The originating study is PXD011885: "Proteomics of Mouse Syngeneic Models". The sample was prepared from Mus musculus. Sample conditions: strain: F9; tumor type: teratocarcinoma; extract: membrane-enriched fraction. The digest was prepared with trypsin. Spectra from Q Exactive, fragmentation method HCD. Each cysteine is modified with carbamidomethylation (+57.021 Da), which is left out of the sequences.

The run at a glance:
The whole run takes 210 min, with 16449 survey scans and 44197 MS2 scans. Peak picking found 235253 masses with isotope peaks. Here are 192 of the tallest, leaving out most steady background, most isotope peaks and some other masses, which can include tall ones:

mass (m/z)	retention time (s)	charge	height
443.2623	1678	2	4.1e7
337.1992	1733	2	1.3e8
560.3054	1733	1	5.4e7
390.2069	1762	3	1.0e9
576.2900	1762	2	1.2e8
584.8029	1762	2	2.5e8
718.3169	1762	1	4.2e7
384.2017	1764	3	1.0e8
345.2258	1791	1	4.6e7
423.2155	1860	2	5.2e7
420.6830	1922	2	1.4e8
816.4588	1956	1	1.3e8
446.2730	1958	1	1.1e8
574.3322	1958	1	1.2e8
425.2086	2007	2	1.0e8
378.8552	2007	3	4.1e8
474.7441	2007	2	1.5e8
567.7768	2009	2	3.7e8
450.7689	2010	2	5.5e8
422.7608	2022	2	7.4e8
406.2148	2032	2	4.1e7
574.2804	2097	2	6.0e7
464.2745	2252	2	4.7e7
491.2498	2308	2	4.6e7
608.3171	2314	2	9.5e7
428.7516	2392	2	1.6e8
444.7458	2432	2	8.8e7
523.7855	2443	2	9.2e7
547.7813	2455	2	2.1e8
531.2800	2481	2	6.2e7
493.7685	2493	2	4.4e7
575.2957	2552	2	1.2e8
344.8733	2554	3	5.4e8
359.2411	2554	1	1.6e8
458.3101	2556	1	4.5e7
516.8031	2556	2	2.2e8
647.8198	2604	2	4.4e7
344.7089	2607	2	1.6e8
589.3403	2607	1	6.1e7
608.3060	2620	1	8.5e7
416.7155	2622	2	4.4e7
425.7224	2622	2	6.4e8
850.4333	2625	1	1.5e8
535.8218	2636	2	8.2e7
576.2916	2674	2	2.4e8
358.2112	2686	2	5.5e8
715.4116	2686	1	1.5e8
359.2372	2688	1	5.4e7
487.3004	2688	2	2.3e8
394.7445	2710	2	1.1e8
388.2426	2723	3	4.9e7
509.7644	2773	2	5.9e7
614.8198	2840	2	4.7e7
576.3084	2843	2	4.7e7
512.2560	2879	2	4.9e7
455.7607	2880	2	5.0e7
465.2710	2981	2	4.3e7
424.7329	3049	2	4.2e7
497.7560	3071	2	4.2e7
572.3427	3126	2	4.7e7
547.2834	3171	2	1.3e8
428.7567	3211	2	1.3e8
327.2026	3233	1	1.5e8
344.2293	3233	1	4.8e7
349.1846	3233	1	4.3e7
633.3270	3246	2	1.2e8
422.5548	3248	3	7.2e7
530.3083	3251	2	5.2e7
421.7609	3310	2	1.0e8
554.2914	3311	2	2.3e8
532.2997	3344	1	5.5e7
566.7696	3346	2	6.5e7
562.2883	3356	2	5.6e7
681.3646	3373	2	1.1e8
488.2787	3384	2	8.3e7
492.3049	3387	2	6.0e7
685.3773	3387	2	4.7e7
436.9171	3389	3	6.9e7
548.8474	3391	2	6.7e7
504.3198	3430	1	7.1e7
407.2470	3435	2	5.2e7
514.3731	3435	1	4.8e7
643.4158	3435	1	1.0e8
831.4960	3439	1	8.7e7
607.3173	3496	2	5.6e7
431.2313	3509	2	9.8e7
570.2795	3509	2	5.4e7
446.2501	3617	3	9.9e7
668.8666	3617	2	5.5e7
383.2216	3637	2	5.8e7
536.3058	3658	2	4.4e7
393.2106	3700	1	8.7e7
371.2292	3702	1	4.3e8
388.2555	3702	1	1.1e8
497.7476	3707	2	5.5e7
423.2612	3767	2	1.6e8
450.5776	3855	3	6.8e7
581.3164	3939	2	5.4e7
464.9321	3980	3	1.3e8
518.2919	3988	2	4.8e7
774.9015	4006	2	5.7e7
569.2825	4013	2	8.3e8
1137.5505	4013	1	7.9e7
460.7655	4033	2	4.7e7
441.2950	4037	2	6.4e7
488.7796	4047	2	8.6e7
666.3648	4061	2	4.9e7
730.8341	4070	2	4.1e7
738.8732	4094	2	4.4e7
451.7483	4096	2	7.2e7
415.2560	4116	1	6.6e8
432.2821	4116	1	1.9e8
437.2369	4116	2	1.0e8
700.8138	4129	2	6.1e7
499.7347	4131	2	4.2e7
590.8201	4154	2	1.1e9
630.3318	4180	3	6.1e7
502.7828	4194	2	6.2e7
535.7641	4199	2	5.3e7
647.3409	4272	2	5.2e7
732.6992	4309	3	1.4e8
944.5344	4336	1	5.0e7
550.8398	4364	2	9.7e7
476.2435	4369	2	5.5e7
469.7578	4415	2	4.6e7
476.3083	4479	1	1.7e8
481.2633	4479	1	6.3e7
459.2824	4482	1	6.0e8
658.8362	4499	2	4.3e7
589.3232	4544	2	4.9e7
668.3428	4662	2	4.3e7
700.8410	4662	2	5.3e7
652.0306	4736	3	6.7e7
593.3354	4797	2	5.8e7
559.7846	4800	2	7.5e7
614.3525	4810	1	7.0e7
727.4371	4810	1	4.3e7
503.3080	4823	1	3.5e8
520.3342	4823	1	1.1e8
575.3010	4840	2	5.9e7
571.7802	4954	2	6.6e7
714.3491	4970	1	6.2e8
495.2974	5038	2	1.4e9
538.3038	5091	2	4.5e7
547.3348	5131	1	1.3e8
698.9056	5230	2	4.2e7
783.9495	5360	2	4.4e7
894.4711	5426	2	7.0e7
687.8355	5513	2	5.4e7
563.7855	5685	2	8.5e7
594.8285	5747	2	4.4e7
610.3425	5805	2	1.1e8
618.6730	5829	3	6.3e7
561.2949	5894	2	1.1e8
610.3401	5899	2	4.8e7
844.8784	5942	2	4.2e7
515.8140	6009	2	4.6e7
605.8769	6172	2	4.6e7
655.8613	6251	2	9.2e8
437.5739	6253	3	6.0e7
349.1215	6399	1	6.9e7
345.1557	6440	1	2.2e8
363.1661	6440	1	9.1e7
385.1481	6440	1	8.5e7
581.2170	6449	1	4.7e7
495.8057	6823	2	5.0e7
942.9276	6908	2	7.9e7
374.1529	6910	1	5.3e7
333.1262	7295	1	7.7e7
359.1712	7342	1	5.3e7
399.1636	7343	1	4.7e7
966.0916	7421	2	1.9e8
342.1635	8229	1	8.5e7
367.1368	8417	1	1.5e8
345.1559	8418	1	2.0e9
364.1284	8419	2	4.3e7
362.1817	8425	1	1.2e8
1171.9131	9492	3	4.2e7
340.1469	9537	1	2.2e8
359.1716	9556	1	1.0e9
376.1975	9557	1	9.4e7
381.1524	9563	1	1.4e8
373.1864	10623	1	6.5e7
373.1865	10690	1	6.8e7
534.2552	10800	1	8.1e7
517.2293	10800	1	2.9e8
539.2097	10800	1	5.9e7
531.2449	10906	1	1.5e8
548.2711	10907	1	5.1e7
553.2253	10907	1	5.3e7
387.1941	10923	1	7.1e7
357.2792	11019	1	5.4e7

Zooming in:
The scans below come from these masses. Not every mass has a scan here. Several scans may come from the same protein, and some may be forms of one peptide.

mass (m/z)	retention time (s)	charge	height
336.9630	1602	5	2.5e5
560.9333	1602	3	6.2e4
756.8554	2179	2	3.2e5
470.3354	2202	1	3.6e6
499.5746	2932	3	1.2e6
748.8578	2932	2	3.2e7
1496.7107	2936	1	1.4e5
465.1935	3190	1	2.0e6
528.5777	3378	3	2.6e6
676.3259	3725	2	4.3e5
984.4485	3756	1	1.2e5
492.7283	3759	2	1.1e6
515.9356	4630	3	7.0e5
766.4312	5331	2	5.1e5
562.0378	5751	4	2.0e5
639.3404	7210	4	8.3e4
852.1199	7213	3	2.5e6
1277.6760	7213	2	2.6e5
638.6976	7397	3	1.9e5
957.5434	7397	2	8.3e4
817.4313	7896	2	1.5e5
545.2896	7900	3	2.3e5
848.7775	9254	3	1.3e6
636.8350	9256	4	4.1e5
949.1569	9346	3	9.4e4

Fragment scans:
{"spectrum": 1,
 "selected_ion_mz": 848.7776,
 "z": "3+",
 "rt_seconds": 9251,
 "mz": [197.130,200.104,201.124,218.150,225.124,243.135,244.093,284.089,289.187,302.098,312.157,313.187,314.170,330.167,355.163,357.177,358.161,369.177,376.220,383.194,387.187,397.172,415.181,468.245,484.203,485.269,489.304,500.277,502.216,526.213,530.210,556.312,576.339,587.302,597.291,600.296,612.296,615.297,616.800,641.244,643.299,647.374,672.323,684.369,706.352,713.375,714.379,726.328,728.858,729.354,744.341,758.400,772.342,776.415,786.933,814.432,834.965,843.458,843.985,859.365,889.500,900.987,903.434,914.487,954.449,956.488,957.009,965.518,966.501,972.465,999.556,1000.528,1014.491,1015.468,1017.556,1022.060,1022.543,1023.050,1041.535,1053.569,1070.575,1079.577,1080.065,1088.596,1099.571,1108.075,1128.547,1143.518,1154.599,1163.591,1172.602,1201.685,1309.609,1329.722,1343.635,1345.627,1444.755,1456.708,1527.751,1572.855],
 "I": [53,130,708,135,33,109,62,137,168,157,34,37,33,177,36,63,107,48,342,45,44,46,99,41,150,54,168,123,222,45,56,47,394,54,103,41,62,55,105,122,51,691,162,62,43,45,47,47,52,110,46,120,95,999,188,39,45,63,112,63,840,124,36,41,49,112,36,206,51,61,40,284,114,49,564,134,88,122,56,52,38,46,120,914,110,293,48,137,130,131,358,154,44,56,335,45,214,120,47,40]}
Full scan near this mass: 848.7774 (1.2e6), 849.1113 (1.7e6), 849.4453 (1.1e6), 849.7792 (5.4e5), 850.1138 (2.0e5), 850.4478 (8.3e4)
Peak identities: 200.104 is int AQ; 201.124 is b2; 218.150 is y2; 225.124 is int LE-H2O; 243.135 is int LE; 244.093 is int DQ; 284.089 is int EGD-H2O; 289.187 is y3; 302.098 is int EGD; 312.157 is b3-H2O; 313.187 is int QIA; 314.170 is int LEA; 330.167 is b3; 357.177 is int DQI; 358.161 is int DLE; 369.177 is b4-H2O; 376.220 is y4; 387.187 is b4; 415.181 is int LEGD; 484.203 is b5-H2O; 485.269 is int LKDQ; 489.304 is y5; 500.277 is y10-H2O 2+; 502.216 is b5; 576.339 is y6; 587.302 is a6; 597.291 is b6-H2O; 615.297 is b6; 647.374 is y7; 672.323 is b12 2+; 714.379 is y14-NH3 2+; 726.328 is b7-H2O; 728.858 is b13 2+; 744.341 is b7; 758.400 is y8-H2O; 776.415 is y8; 786.933 is y15 2+; 834.965 is y16-NH3 2+; 859.365 is b8; 889.500 is y9; 900.987 is y17 2+; 954.449 is b9-H2O; 957.009 is y18-NH3 2+; 965.518 is y18 2+; 972.465 is b9; 999.556 is y10-H2O; 1000.528 is y10-NH3; 1017.556 is y10; 1022.060 is y19 2+; 1070.575 is y11-H2O; 1079.577 is y20 2+; 1088.596 is y11; 1099.571 is y21-NH3 2+; 1108.075 is y21 2+; 1128.547 is b21 2+; 1163.591 is y22-H2O 2+; 1172.602 is y22 2+; 1201.685 is y12; 1329.722 is y13; 1343.635 is b12; 1444.755 is y14; 1456.708 is b13; 1527.751 is b14; 1572.855 is y15
Ranked matches: {"SLEGDLEDLKDQIAQLEASLSAAK": 0.99}

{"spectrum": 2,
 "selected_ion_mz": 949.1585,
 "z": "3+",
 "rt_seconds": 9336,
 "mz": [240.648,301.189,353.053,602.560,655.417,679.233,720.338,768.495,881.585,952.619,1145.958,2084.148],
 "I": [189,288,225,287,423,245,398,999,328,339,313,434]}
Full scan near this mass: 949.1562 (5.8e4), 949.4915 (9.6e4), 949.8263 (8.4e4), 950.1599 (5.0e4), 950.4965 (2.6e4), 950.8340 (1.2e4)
Peak identities: 301.189 is y3; 655.417 is y6; 720.338 is b6; 768.495 is y7; 881.585 is y8; 952.619 is y9
Ranked matches: {"LGLCEFPENDQFSNLEALLIQIGPK": 0.90}

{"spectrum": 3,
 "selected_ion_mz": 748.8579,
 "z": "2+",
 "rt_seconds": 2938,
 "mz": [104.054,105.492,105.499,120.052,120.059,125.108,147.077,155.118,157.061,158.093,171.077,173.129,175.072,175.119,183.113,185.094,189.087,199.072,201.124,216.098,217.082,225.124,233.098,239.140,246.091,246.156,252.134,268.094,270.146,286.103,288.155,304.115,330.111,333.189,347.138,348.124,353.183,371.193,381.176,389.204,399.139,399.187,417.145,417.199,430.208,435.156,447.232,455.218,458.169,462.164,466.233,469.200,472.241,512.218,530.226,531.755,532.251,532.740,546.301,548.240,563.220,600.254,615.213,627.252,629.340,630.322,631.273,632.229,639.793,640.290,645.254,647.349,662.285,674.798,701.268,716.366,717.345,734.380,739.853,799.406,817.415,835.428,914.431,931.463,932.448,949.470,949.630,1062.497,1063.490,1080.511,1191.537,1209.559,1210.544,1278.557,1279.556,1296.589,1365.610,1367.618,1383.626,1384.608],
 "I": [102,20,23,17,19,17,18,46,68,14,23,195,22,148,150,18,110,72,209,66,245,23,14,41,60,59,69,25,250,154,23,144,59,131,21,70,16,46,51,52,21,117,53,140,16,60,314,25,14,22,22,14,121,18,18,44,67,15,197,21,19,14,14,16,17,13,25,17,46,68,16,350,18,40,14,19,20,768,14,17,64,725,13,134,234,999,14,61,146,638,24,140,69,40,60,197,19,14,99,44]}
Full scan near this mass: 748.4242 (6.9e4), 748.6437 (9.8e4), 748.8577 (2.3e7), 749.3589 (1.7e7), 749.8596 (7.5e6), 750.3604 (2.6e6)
Peak identities: 104.054 is imm. M; 147.077 is int SS-CO; 157.061 is int SS-H2O; 158.093 is y1-NH3; 171.077 is int TS-H2O; 173.129 is a2; 175.072 is int SS; 175.119 is y1; 183.113 is b2-H2O; 189.087 is int TS; 199.072 is int SE-H2O; 201.124 is b2; 216.098 is int NT; 217.082 is int SE; 246.091 is int MN; 246.156 is y2; 270.146 is b3-H2O; 286.103 is int SSE-H2O; 288.155 is b3; 304.115 is int SSE; 330.111 is int SEM-H2O; 333.189 is y3; 347.138 is int MNT; 348.124 is int SEM; 389.204 is a4; 399.187 is b4-H2O; 417.199 is b4; 430.208 is y4-NH3; 435.156 is int SSEM; 447.232 is y4; 462.164 is int SEMN; 466.233 is y9-H2O 2+; 530.226 is b5-H2O; 531.755 is y10-H2O 2+; 532.251 is y10-NH3 2+; 546.301 is y5; 548.240 is b5; 629.340 is y6-H2O; 630.322 is y6-NH3; 639.793 is y12-H2O 2+; 640.290 is y12-NH3 2+; 645.254 is b6-NH3; 647.349 is y6; 662.285 is b6; 716.366 is y7-H2O; 734.380 is y7; 739.853 is prec-H2O 2+; 817.415 is y8-H2O; 835.428 is y8; 931.463 is y9-H2O; 932.448 is y9-NH3; 949.470 is y9; 1062.497 is y10-H2O; 1063.490 is y10-NH3; 1080.511 is y10; 1191.537 is y11-H2O; 1209.559 is y11; 1279.556 is y12-NH3; 1296.589 is y12; 1365.610 is y13-H2O; 1383.626 is y13
Ranked matches: {"LSSEMNTSTVNSAR": 0.99}

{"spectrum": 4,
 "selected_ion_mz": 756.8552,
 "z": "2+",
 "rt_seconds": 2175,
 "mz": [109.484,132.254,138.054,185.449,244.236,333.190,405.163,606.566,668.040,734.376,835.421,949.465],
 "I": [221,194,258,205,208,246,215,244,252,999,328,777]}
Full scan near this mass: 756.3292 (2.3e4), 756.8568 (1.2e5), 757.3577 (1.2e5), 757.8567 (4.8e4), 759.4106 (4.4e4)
Relative to scan 3, this peptide measures about 15.99 Da heavier. Recurring here: scan 3's y3, y7, y8 and y9.
Peak identities: 333.190 is y3; 734.376 is y7; 835.421 is y8; 949.465 is y9
Ranked matches: {"LSSEM[Oxidation]NTSTVNSAR": 0.90}

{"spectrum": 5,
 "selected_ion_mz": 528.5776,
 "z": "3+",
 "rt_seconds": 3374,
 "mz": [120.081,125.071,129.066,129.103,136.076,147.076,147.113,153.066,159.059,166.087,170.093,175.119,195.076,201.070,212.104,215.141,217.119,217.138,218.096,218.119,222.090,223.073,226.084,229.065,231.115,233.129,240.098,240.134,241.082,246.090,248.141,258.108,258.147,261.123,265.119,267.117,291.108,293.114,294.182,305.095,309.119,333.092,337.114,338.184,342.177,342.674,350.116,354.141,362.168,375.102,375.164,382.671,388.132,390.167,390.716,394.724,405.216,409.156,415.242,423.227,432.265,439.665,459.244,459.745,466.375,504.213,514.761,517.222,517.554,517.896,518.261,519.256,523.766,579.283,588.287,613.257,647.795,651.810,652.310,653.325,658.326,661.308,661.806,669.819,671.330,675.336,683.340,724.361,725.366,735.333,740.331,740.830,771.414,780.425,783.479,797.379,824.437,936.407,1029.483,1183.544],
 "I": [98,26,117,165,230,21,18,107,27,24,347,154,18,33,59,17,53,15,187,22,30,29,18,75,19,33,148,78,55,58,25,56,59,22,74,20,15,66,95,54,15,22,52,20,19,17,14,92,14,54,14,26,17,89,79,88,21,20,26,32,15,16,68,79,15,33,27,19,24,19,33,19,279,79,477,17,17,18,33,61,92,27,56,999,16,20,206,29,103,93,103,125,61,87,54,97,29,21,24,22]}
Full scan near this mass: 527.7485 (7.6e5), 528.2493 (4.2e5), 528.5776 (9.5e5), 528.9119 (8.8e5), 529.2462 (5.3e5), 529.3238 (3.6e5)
Peak identities: 136.076 is imm. Y; 175.119 is y1; 218.096 is a2; 229.065 is b2-NH3; 246.090 is b2; 265.119 is int YE-CO; 293.114 is int YE; 338.184 is y5 2+; 394.724 is y6 2+; 409.156 is b3; 415.242 is y3-NH3; 432.265 is y3; 459.244 is y7 2+; 459.745 is y7 2+ isotope; 514.761 is y8-H2O 2+; 523.766 is y8 2+; 579.283 is y9-H2O 2+; 588.287 is y9 2+; 658.326 is y5-NH3; 661.308 is y10-NH3 2+; 669.819 is y10 2+; 735.333 is y11 2+; 771.414 is y6-NH3
Ranked matches: {"NMYEEEINETRR": 0.99}

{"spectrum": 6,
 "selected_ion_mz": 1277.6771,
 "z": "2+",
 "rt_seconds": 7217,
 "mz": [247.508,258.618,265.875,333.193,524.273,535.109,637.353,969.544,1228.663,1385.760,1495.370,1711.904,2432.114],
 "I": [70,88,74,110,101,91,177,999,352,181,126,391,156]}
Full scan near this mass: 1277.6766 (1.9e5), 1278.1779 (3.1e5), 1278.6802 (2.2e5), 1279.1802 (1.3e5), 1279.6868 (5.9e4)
Peak identities: 333.193 is y2; 524.273 is int PPTDL; 637.353 is int PPTDLI; 969.544 is y8; 1228.663 is y11; 1711.904 is y17
Ranked matches: {"AGQTVTVWAANAGVTASPPTDLIWK": 0.60, "something else": 0.40}

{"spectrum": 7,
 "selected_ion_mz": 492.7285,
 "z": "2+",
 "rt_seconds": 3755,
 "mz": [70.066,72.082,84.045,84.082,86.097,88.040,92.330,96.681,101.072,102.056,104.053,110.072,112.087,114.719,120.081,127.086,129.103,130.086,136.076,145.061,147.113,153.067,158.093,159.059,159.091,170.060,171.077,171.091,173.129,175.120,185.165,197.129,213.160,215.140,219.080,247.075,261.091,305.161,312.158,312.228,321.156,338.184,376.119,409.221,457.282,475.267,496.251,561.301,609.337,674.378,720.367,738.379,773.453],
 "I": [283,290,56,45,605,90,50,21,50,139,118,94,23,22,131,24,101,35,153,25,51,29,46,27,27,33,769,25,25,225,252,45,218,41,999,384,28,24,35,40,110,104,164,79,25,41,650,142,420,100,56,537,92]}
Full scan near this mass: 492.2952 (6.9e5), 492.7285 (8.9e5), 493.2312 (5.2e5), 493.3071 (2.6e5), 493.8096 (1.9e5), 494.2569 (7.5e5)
Peak identities: 84.045 is imm. E-H2O; 86.097 is imm. L/I; 88.040 is a1; 102.056 is imm. E; 104.053 is imm. M; 112.087 is imm. R-NH3; 136.076 is imm. Y; 158.093 is y1-NH3; 175.120 is y1; 219.080 is a2; 247.075 is b2; 261.091 is int ME; 321.156 is y2-NH3; 338.184 is y2; 376.119 is b3; 409.221 is y3; 496.251 is y4; 609.337 is y5; 720.367 is y6-H2O; 738.379 is y6
Ranked matches: {"DMEISAYR": 0.99}

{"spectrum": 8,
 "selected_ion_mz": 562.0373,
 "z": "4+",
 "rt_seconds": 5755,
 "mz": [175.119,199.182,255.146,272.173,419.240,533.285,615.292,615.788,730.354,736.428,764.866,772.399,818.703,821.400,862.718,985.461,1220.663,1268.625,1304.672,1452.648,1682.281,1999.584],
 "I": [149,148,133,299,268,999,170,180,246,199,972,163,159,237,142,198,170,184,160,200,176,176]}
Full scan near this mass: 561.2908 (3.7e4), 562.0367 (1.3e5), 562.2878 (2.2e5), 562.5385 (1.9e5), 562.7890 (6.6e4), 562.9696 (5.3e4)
Peak identities: 175.119 is y1; 255.146 is y2-NH3; 272.173 is y2; 419.240 is y3; 533.285 is y4; 615.292 is b11 2+; 615.788 is b11 2+ isotope; 764.866 is b14 2+
Ranked matches: {"KGVCDQSFGIHVAELANFPR": 0.90}

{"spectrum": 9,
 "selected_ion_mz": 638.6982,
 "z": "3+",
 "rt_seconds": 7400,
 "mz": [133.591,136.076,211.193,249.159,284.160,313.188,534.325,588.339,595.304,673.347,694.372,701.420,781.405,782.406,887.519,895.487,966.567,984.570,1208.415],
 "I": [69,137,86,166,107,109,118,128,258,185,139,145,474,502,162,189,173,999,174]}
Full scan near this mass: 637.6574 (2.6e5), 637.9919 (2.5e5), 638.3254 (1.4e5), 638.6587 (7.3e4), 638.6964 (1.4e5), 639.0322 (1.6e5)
Peak identities: 136.076 is imm. Y; 249.159 is a2; 284.160 is int PSV; 313.188 is int IQA; 588.339 is y5; 701.420 is y6; 887.519 is y8; 966.567 is y9-H2O; 984.570 is y9
Ranked matches: {"LYQGINQLPSVIQALEK": 0.90}

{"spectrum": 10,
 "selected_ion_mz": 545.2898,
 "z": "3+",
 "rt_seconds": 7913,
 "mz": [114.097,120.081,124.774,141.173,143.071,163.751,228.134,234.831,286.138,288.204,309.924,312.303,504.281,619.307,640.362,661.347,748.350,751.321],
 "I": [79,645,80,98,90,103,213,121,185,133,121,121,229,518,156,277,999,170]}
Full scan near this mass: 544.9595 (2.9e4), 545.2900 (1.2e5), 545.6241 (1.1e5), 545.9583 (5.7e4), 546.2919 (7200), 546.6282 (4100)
Peak identities: 120.081 is imm. F; 228.134 is b2; 288.204 is y2; 504.281 is y4; 619.307 is y5; 640.362 is b6; 748.350 is y6
Ranked matches: {"LNLVEAFVEDSELR": 0.90}

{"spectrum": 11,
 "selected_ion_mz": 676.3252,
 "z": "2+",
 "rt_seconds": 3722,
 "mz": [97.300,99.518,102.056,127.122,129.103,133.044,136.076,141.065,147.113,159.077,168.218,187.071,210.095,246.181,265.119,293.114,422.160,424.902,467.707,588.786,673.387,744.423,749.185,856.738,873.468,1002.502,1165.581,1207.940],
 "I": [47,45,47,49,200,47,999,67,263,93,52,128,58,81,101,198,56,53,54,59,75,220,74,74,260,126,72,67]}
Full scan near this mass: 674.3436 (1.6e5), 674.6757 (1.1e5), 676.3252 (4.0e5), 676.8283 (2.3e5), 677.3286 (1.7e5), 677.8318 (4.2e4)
Peak identities: 102.056 is imm. E; 129.103 is y1-H2O; 136.076 is imm. Y; 147.113 is y1; 159.077 is a2; 187.071 is b2; 246.181 is y2; 265.119 is int EY-CO; 293.114 is int EY; 673.387 is y6; 744.423 is y7; 873.468 is y8; 1002.502 is y9; 1165.581 is y10
Ranked matches: {"GEYEEAQDAIVK": 0.99}

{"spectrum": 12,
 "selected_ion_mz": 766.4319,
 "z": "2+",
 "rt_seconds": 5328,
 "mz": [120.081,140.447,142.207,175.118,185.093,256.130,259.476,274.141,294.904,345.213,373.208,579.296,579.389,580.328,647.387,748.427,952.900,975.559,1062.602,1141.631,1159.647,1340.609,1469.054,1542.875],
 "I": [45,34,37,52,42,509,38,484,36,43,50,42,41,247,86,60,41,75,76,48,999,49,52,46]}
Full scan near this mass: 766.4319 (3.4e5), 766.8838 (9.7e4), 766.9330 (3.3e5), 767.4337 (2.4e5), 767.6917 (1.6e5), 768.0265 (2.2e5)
Peak identities: 175.118 is y1; 185.093 is int PS; 256.130 is b3-H2O; 274.141 is b3; 345.213 is a4; 373.208 is b4; 580.328 is y11 2+; 647.387 is y5; 748.427 is y6; 975.559 is y9; 1062.602 is y10; 1141.631 is y11-H2O; 1159.647 is y11
Ranked matches: {"SSVVPSGGLTPVYIR": 0.99}

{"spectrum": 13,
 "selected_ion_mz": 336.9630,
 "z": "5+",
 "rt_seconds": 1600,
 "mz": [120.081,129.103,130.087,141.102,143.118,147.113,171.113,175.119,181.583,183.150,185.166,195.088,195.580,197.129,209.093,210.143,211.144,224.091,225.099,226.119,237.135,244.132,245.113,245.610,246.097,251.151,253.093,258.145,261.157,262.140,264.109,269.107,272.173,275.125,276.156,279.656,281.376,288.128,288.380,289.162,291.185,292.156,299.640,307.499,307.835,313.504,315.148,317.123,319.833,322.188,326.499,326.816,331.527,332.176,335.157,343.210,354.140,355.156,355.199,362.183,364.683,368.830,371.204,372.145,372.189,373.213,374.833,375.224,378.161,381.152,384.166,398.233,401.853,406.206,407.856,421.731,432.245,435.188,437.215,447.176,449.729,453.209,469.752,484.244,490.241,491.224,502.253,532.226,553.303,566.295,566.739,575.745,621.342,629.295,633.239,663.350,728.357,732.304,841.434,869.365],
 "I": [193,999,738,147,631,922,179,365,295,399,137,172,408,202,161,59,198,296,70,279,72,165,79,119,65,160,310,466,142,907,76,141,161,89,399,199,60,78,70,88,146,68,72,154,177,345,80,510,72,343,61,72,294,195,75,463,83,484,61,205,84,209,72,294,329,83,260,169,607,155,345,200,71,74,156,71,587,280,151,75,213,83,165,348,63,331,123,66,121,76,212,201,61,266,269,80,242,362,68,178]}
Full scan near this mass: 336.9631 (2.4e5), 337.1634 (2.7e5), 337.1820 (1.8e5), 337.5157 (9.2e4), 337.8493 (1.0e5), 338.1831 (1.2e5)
Peak identities: 129.103 is y1-H2O; 130.087 is y1-NH3; 147.113 is y1; 195.580 is b3 2+; 224.091 is b4 2+; 225.099 is a2; 244.132 is y2-H2O; 245.113 is y2-NH3; 253.093 is b2; 262.140 is y2; 317.123 is b6 2+; 355.156 is b10 3+; 372.145 is b3-H2O; 375.224 is y3; 381.152 is int DHGA; 384.166 is b11 3+; 432.245 is y4; 435.188 is b8 2+; 447.176 is b4; 532.226 is b10 2+; 566.739 is b11-H2O 2+; 575.745 is b11 2+; 633.239 is b6; 732.304 is b7; 869.365 is b8
Ranked matches: {"HDHGADVHHGSVGLDK": 0.99}

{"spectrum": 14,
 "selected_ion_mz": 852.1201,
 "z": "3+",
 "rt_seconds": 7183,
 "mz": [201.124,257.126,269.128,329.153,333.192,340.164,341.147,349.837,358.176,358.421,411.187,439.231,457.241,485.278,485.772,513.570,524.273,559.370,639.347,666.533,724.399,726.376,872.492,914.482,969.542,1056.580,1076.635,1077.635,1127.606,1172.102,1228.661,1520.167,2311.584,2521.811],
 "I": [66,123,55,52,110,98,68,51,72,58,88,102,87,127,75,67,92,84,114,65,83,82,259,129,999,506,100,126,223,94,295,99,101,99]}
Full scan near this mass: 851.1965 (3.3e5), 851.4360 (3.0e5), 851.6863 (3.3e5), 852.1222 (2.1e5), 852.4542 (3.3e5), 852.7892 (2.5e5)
Peak identities: 201.124 is int TV; 257.126 is b3; 333.192 is y2; 340.164 is b4-H2O; 341.147 is b4-NH3; 358.176 is b4; 411.187 is int PPTD; 439.231 is b5-H2O; 457.241 is b5; 485.278 is y8 2+; 524.273 is int PPTDL; 559.370 is y4; 639.347 is b7-H2O; 872.492 is y7; 914.482 is b9; 969.542 is y8; 1056.580 is y9; 1127.606 is y10; 1228.661 is y11
Ranked matches: {"AGQTVTVWAANAGVTASPPTDLIWK": 0.90}

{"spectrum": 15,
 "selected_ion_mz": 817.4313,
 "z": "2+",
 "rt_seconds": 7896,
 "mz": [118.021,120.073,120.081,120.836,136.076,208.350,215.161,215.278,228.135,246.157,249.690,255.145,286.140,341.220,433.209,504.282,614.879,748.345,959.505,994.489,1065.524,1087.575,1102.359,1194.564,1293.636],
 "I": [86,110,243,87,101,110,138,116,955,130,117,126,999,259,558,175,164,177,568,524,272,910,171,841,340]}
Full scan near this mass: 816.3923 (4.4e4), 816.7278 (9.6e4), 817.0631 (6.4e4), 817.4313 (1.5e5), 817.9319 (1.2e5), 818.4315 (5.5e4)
Same neutral mass as scan 10, at another charge and at about the same time. Shared peaks include that scan's b2, y4 and y6.
Peak identities: 120.081 is imm. F; 228.135 is b2; 341.220 is b3; 504.282 is y4; 748.345 is y6; 994.489 is y8; 1065.524 is y9; 1194.564 is y10; 1293.636 is y11
Ranked matches: {"LNLVEAFVEDSELR": 0.99}

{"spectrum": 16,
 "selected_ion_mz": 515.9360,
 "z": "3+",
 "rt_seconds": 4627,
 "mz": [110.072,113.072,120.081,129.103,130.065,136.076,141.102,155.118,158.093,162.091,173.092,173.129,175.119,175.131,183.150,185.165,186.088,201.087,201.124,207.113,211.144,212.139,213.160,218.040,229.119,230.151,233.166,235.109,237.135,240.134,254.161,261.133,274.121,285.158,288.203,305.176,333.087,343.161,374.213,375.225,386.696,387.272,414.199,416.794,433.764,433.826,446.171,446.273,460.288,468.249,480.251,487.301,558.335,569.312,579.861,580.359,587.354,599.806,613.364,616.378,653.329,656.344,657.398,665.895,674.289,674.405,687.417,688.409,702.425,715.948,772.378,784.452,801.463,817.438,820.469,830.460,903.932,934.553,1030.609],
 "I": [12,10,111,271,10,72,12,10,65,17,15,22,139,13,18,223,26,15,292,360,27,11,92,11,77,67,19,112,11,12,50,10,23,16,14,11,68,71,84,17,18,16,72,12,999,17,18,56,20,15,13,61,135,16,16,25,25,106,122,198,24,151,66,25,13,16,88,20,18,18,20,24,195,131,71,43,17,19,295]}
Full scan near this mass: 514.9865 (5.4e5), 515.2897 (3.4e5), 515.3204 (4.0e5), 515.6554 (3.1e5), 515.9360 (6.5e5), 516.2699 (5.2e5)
Peak identities: 120.081 is imm. F; 158.093 is y1-NH3; 175.119 is y1; 207.113 is a2; 235.109 is b2; 333.087 is int CGD; 387.272 is y3; 433.764 is y7 2+; 446.171 is int LCGD; 599.806 is y10 2+; 613.364 is y5; 656.344 is y11 2+
Ranked matches: {"SFLCGDPRPELVR": 0.99}

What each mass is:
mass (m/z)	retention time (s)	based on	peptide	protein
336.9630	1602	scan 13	HDHGADVHHGSVGLDK	Mcfd2
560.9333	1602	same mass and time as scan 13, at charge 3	HDHGADVHHGSVGLDK	Mcfd2
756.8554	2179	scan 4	LSSEM[Oxidation]NTSTVNSAR	Lmnb1
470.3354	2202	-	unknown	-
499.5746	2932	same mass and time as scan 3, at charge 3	LSSEMNTSTVNSAR	Lmnb1
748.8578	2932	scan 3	LSSEMNTSTVNSAR	Lmnb1
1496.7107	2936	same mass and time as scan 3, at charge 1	LSSEMNTSTVNSAR	Lmnb1
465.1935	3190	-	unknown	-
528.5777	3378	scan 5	NMYEEEINETRR	Lmnb1
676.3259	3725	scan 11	GEYEEAQDAIVK	Msh2
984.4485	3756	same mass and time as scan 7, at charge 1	DMEISAYR	Lmnb1 (or a close relative)
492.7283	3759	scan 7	DMEISAYR	Lmnb1 (or a close relative)
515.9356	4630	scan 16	SFLCGDPRPELVR	Slc15a4
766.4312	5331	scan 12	SSVVPSGGLTPVYIR	Orc1
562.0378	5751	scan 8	KGVCDQSFGIHVAELANFPR	Msh2
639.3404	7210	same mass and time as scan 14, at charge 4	AGQTVTVWAANAGVTASPPTDLIWK	Lmnb1
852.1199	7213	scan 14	AGQTVTVWAANAGVTASPPTDLIWK	Lmnb1
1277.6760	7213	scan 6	AGQTVTVWAANAGVTASPPTDLIWK (uncertain)	Lmnb1, if the peptide is right
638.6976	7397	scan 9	LYQGINQLPSVIQALEK	Msh2
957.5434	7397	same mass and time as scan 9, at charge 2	LYQGINQLPSVIQALEK	Msh2
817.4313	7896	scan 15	LNLVEAFVEDSELR	Msh2
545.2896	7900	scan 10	LNLVEAFVEDSELR	Msh2
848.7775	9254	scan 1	SLEGDLEDLKDQIAQLEASLSAAK	Lmnb1
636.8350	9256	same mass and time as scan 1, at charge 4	SLEGDLEDLKDQIAQLEASLSAAK	Lmnb1
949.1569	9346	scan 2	LGLCEFPENDQFSNLEALLIQIGPK	Msh2

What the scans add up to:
- Scans 1, 3, 4, 5, 7 and 14: 5 peptides of Lamin-B1 (Lmnb1, P14733). These scans cover residues 159-182, 211-222, 278-291, 372-379 and 493-517 of its 588 residues. 1 of the peptides could also come from a close relative. Scan 6 may belong here too.
- Scans 2, 8, 9, 10, 11 and 15: 5 peptides of DNA mismatch repair protein Msh2 (Msh2, P43247). These scans cover residues 173-197, 360-373, 407-423, 568-579 and 819-838 of its 935 residues.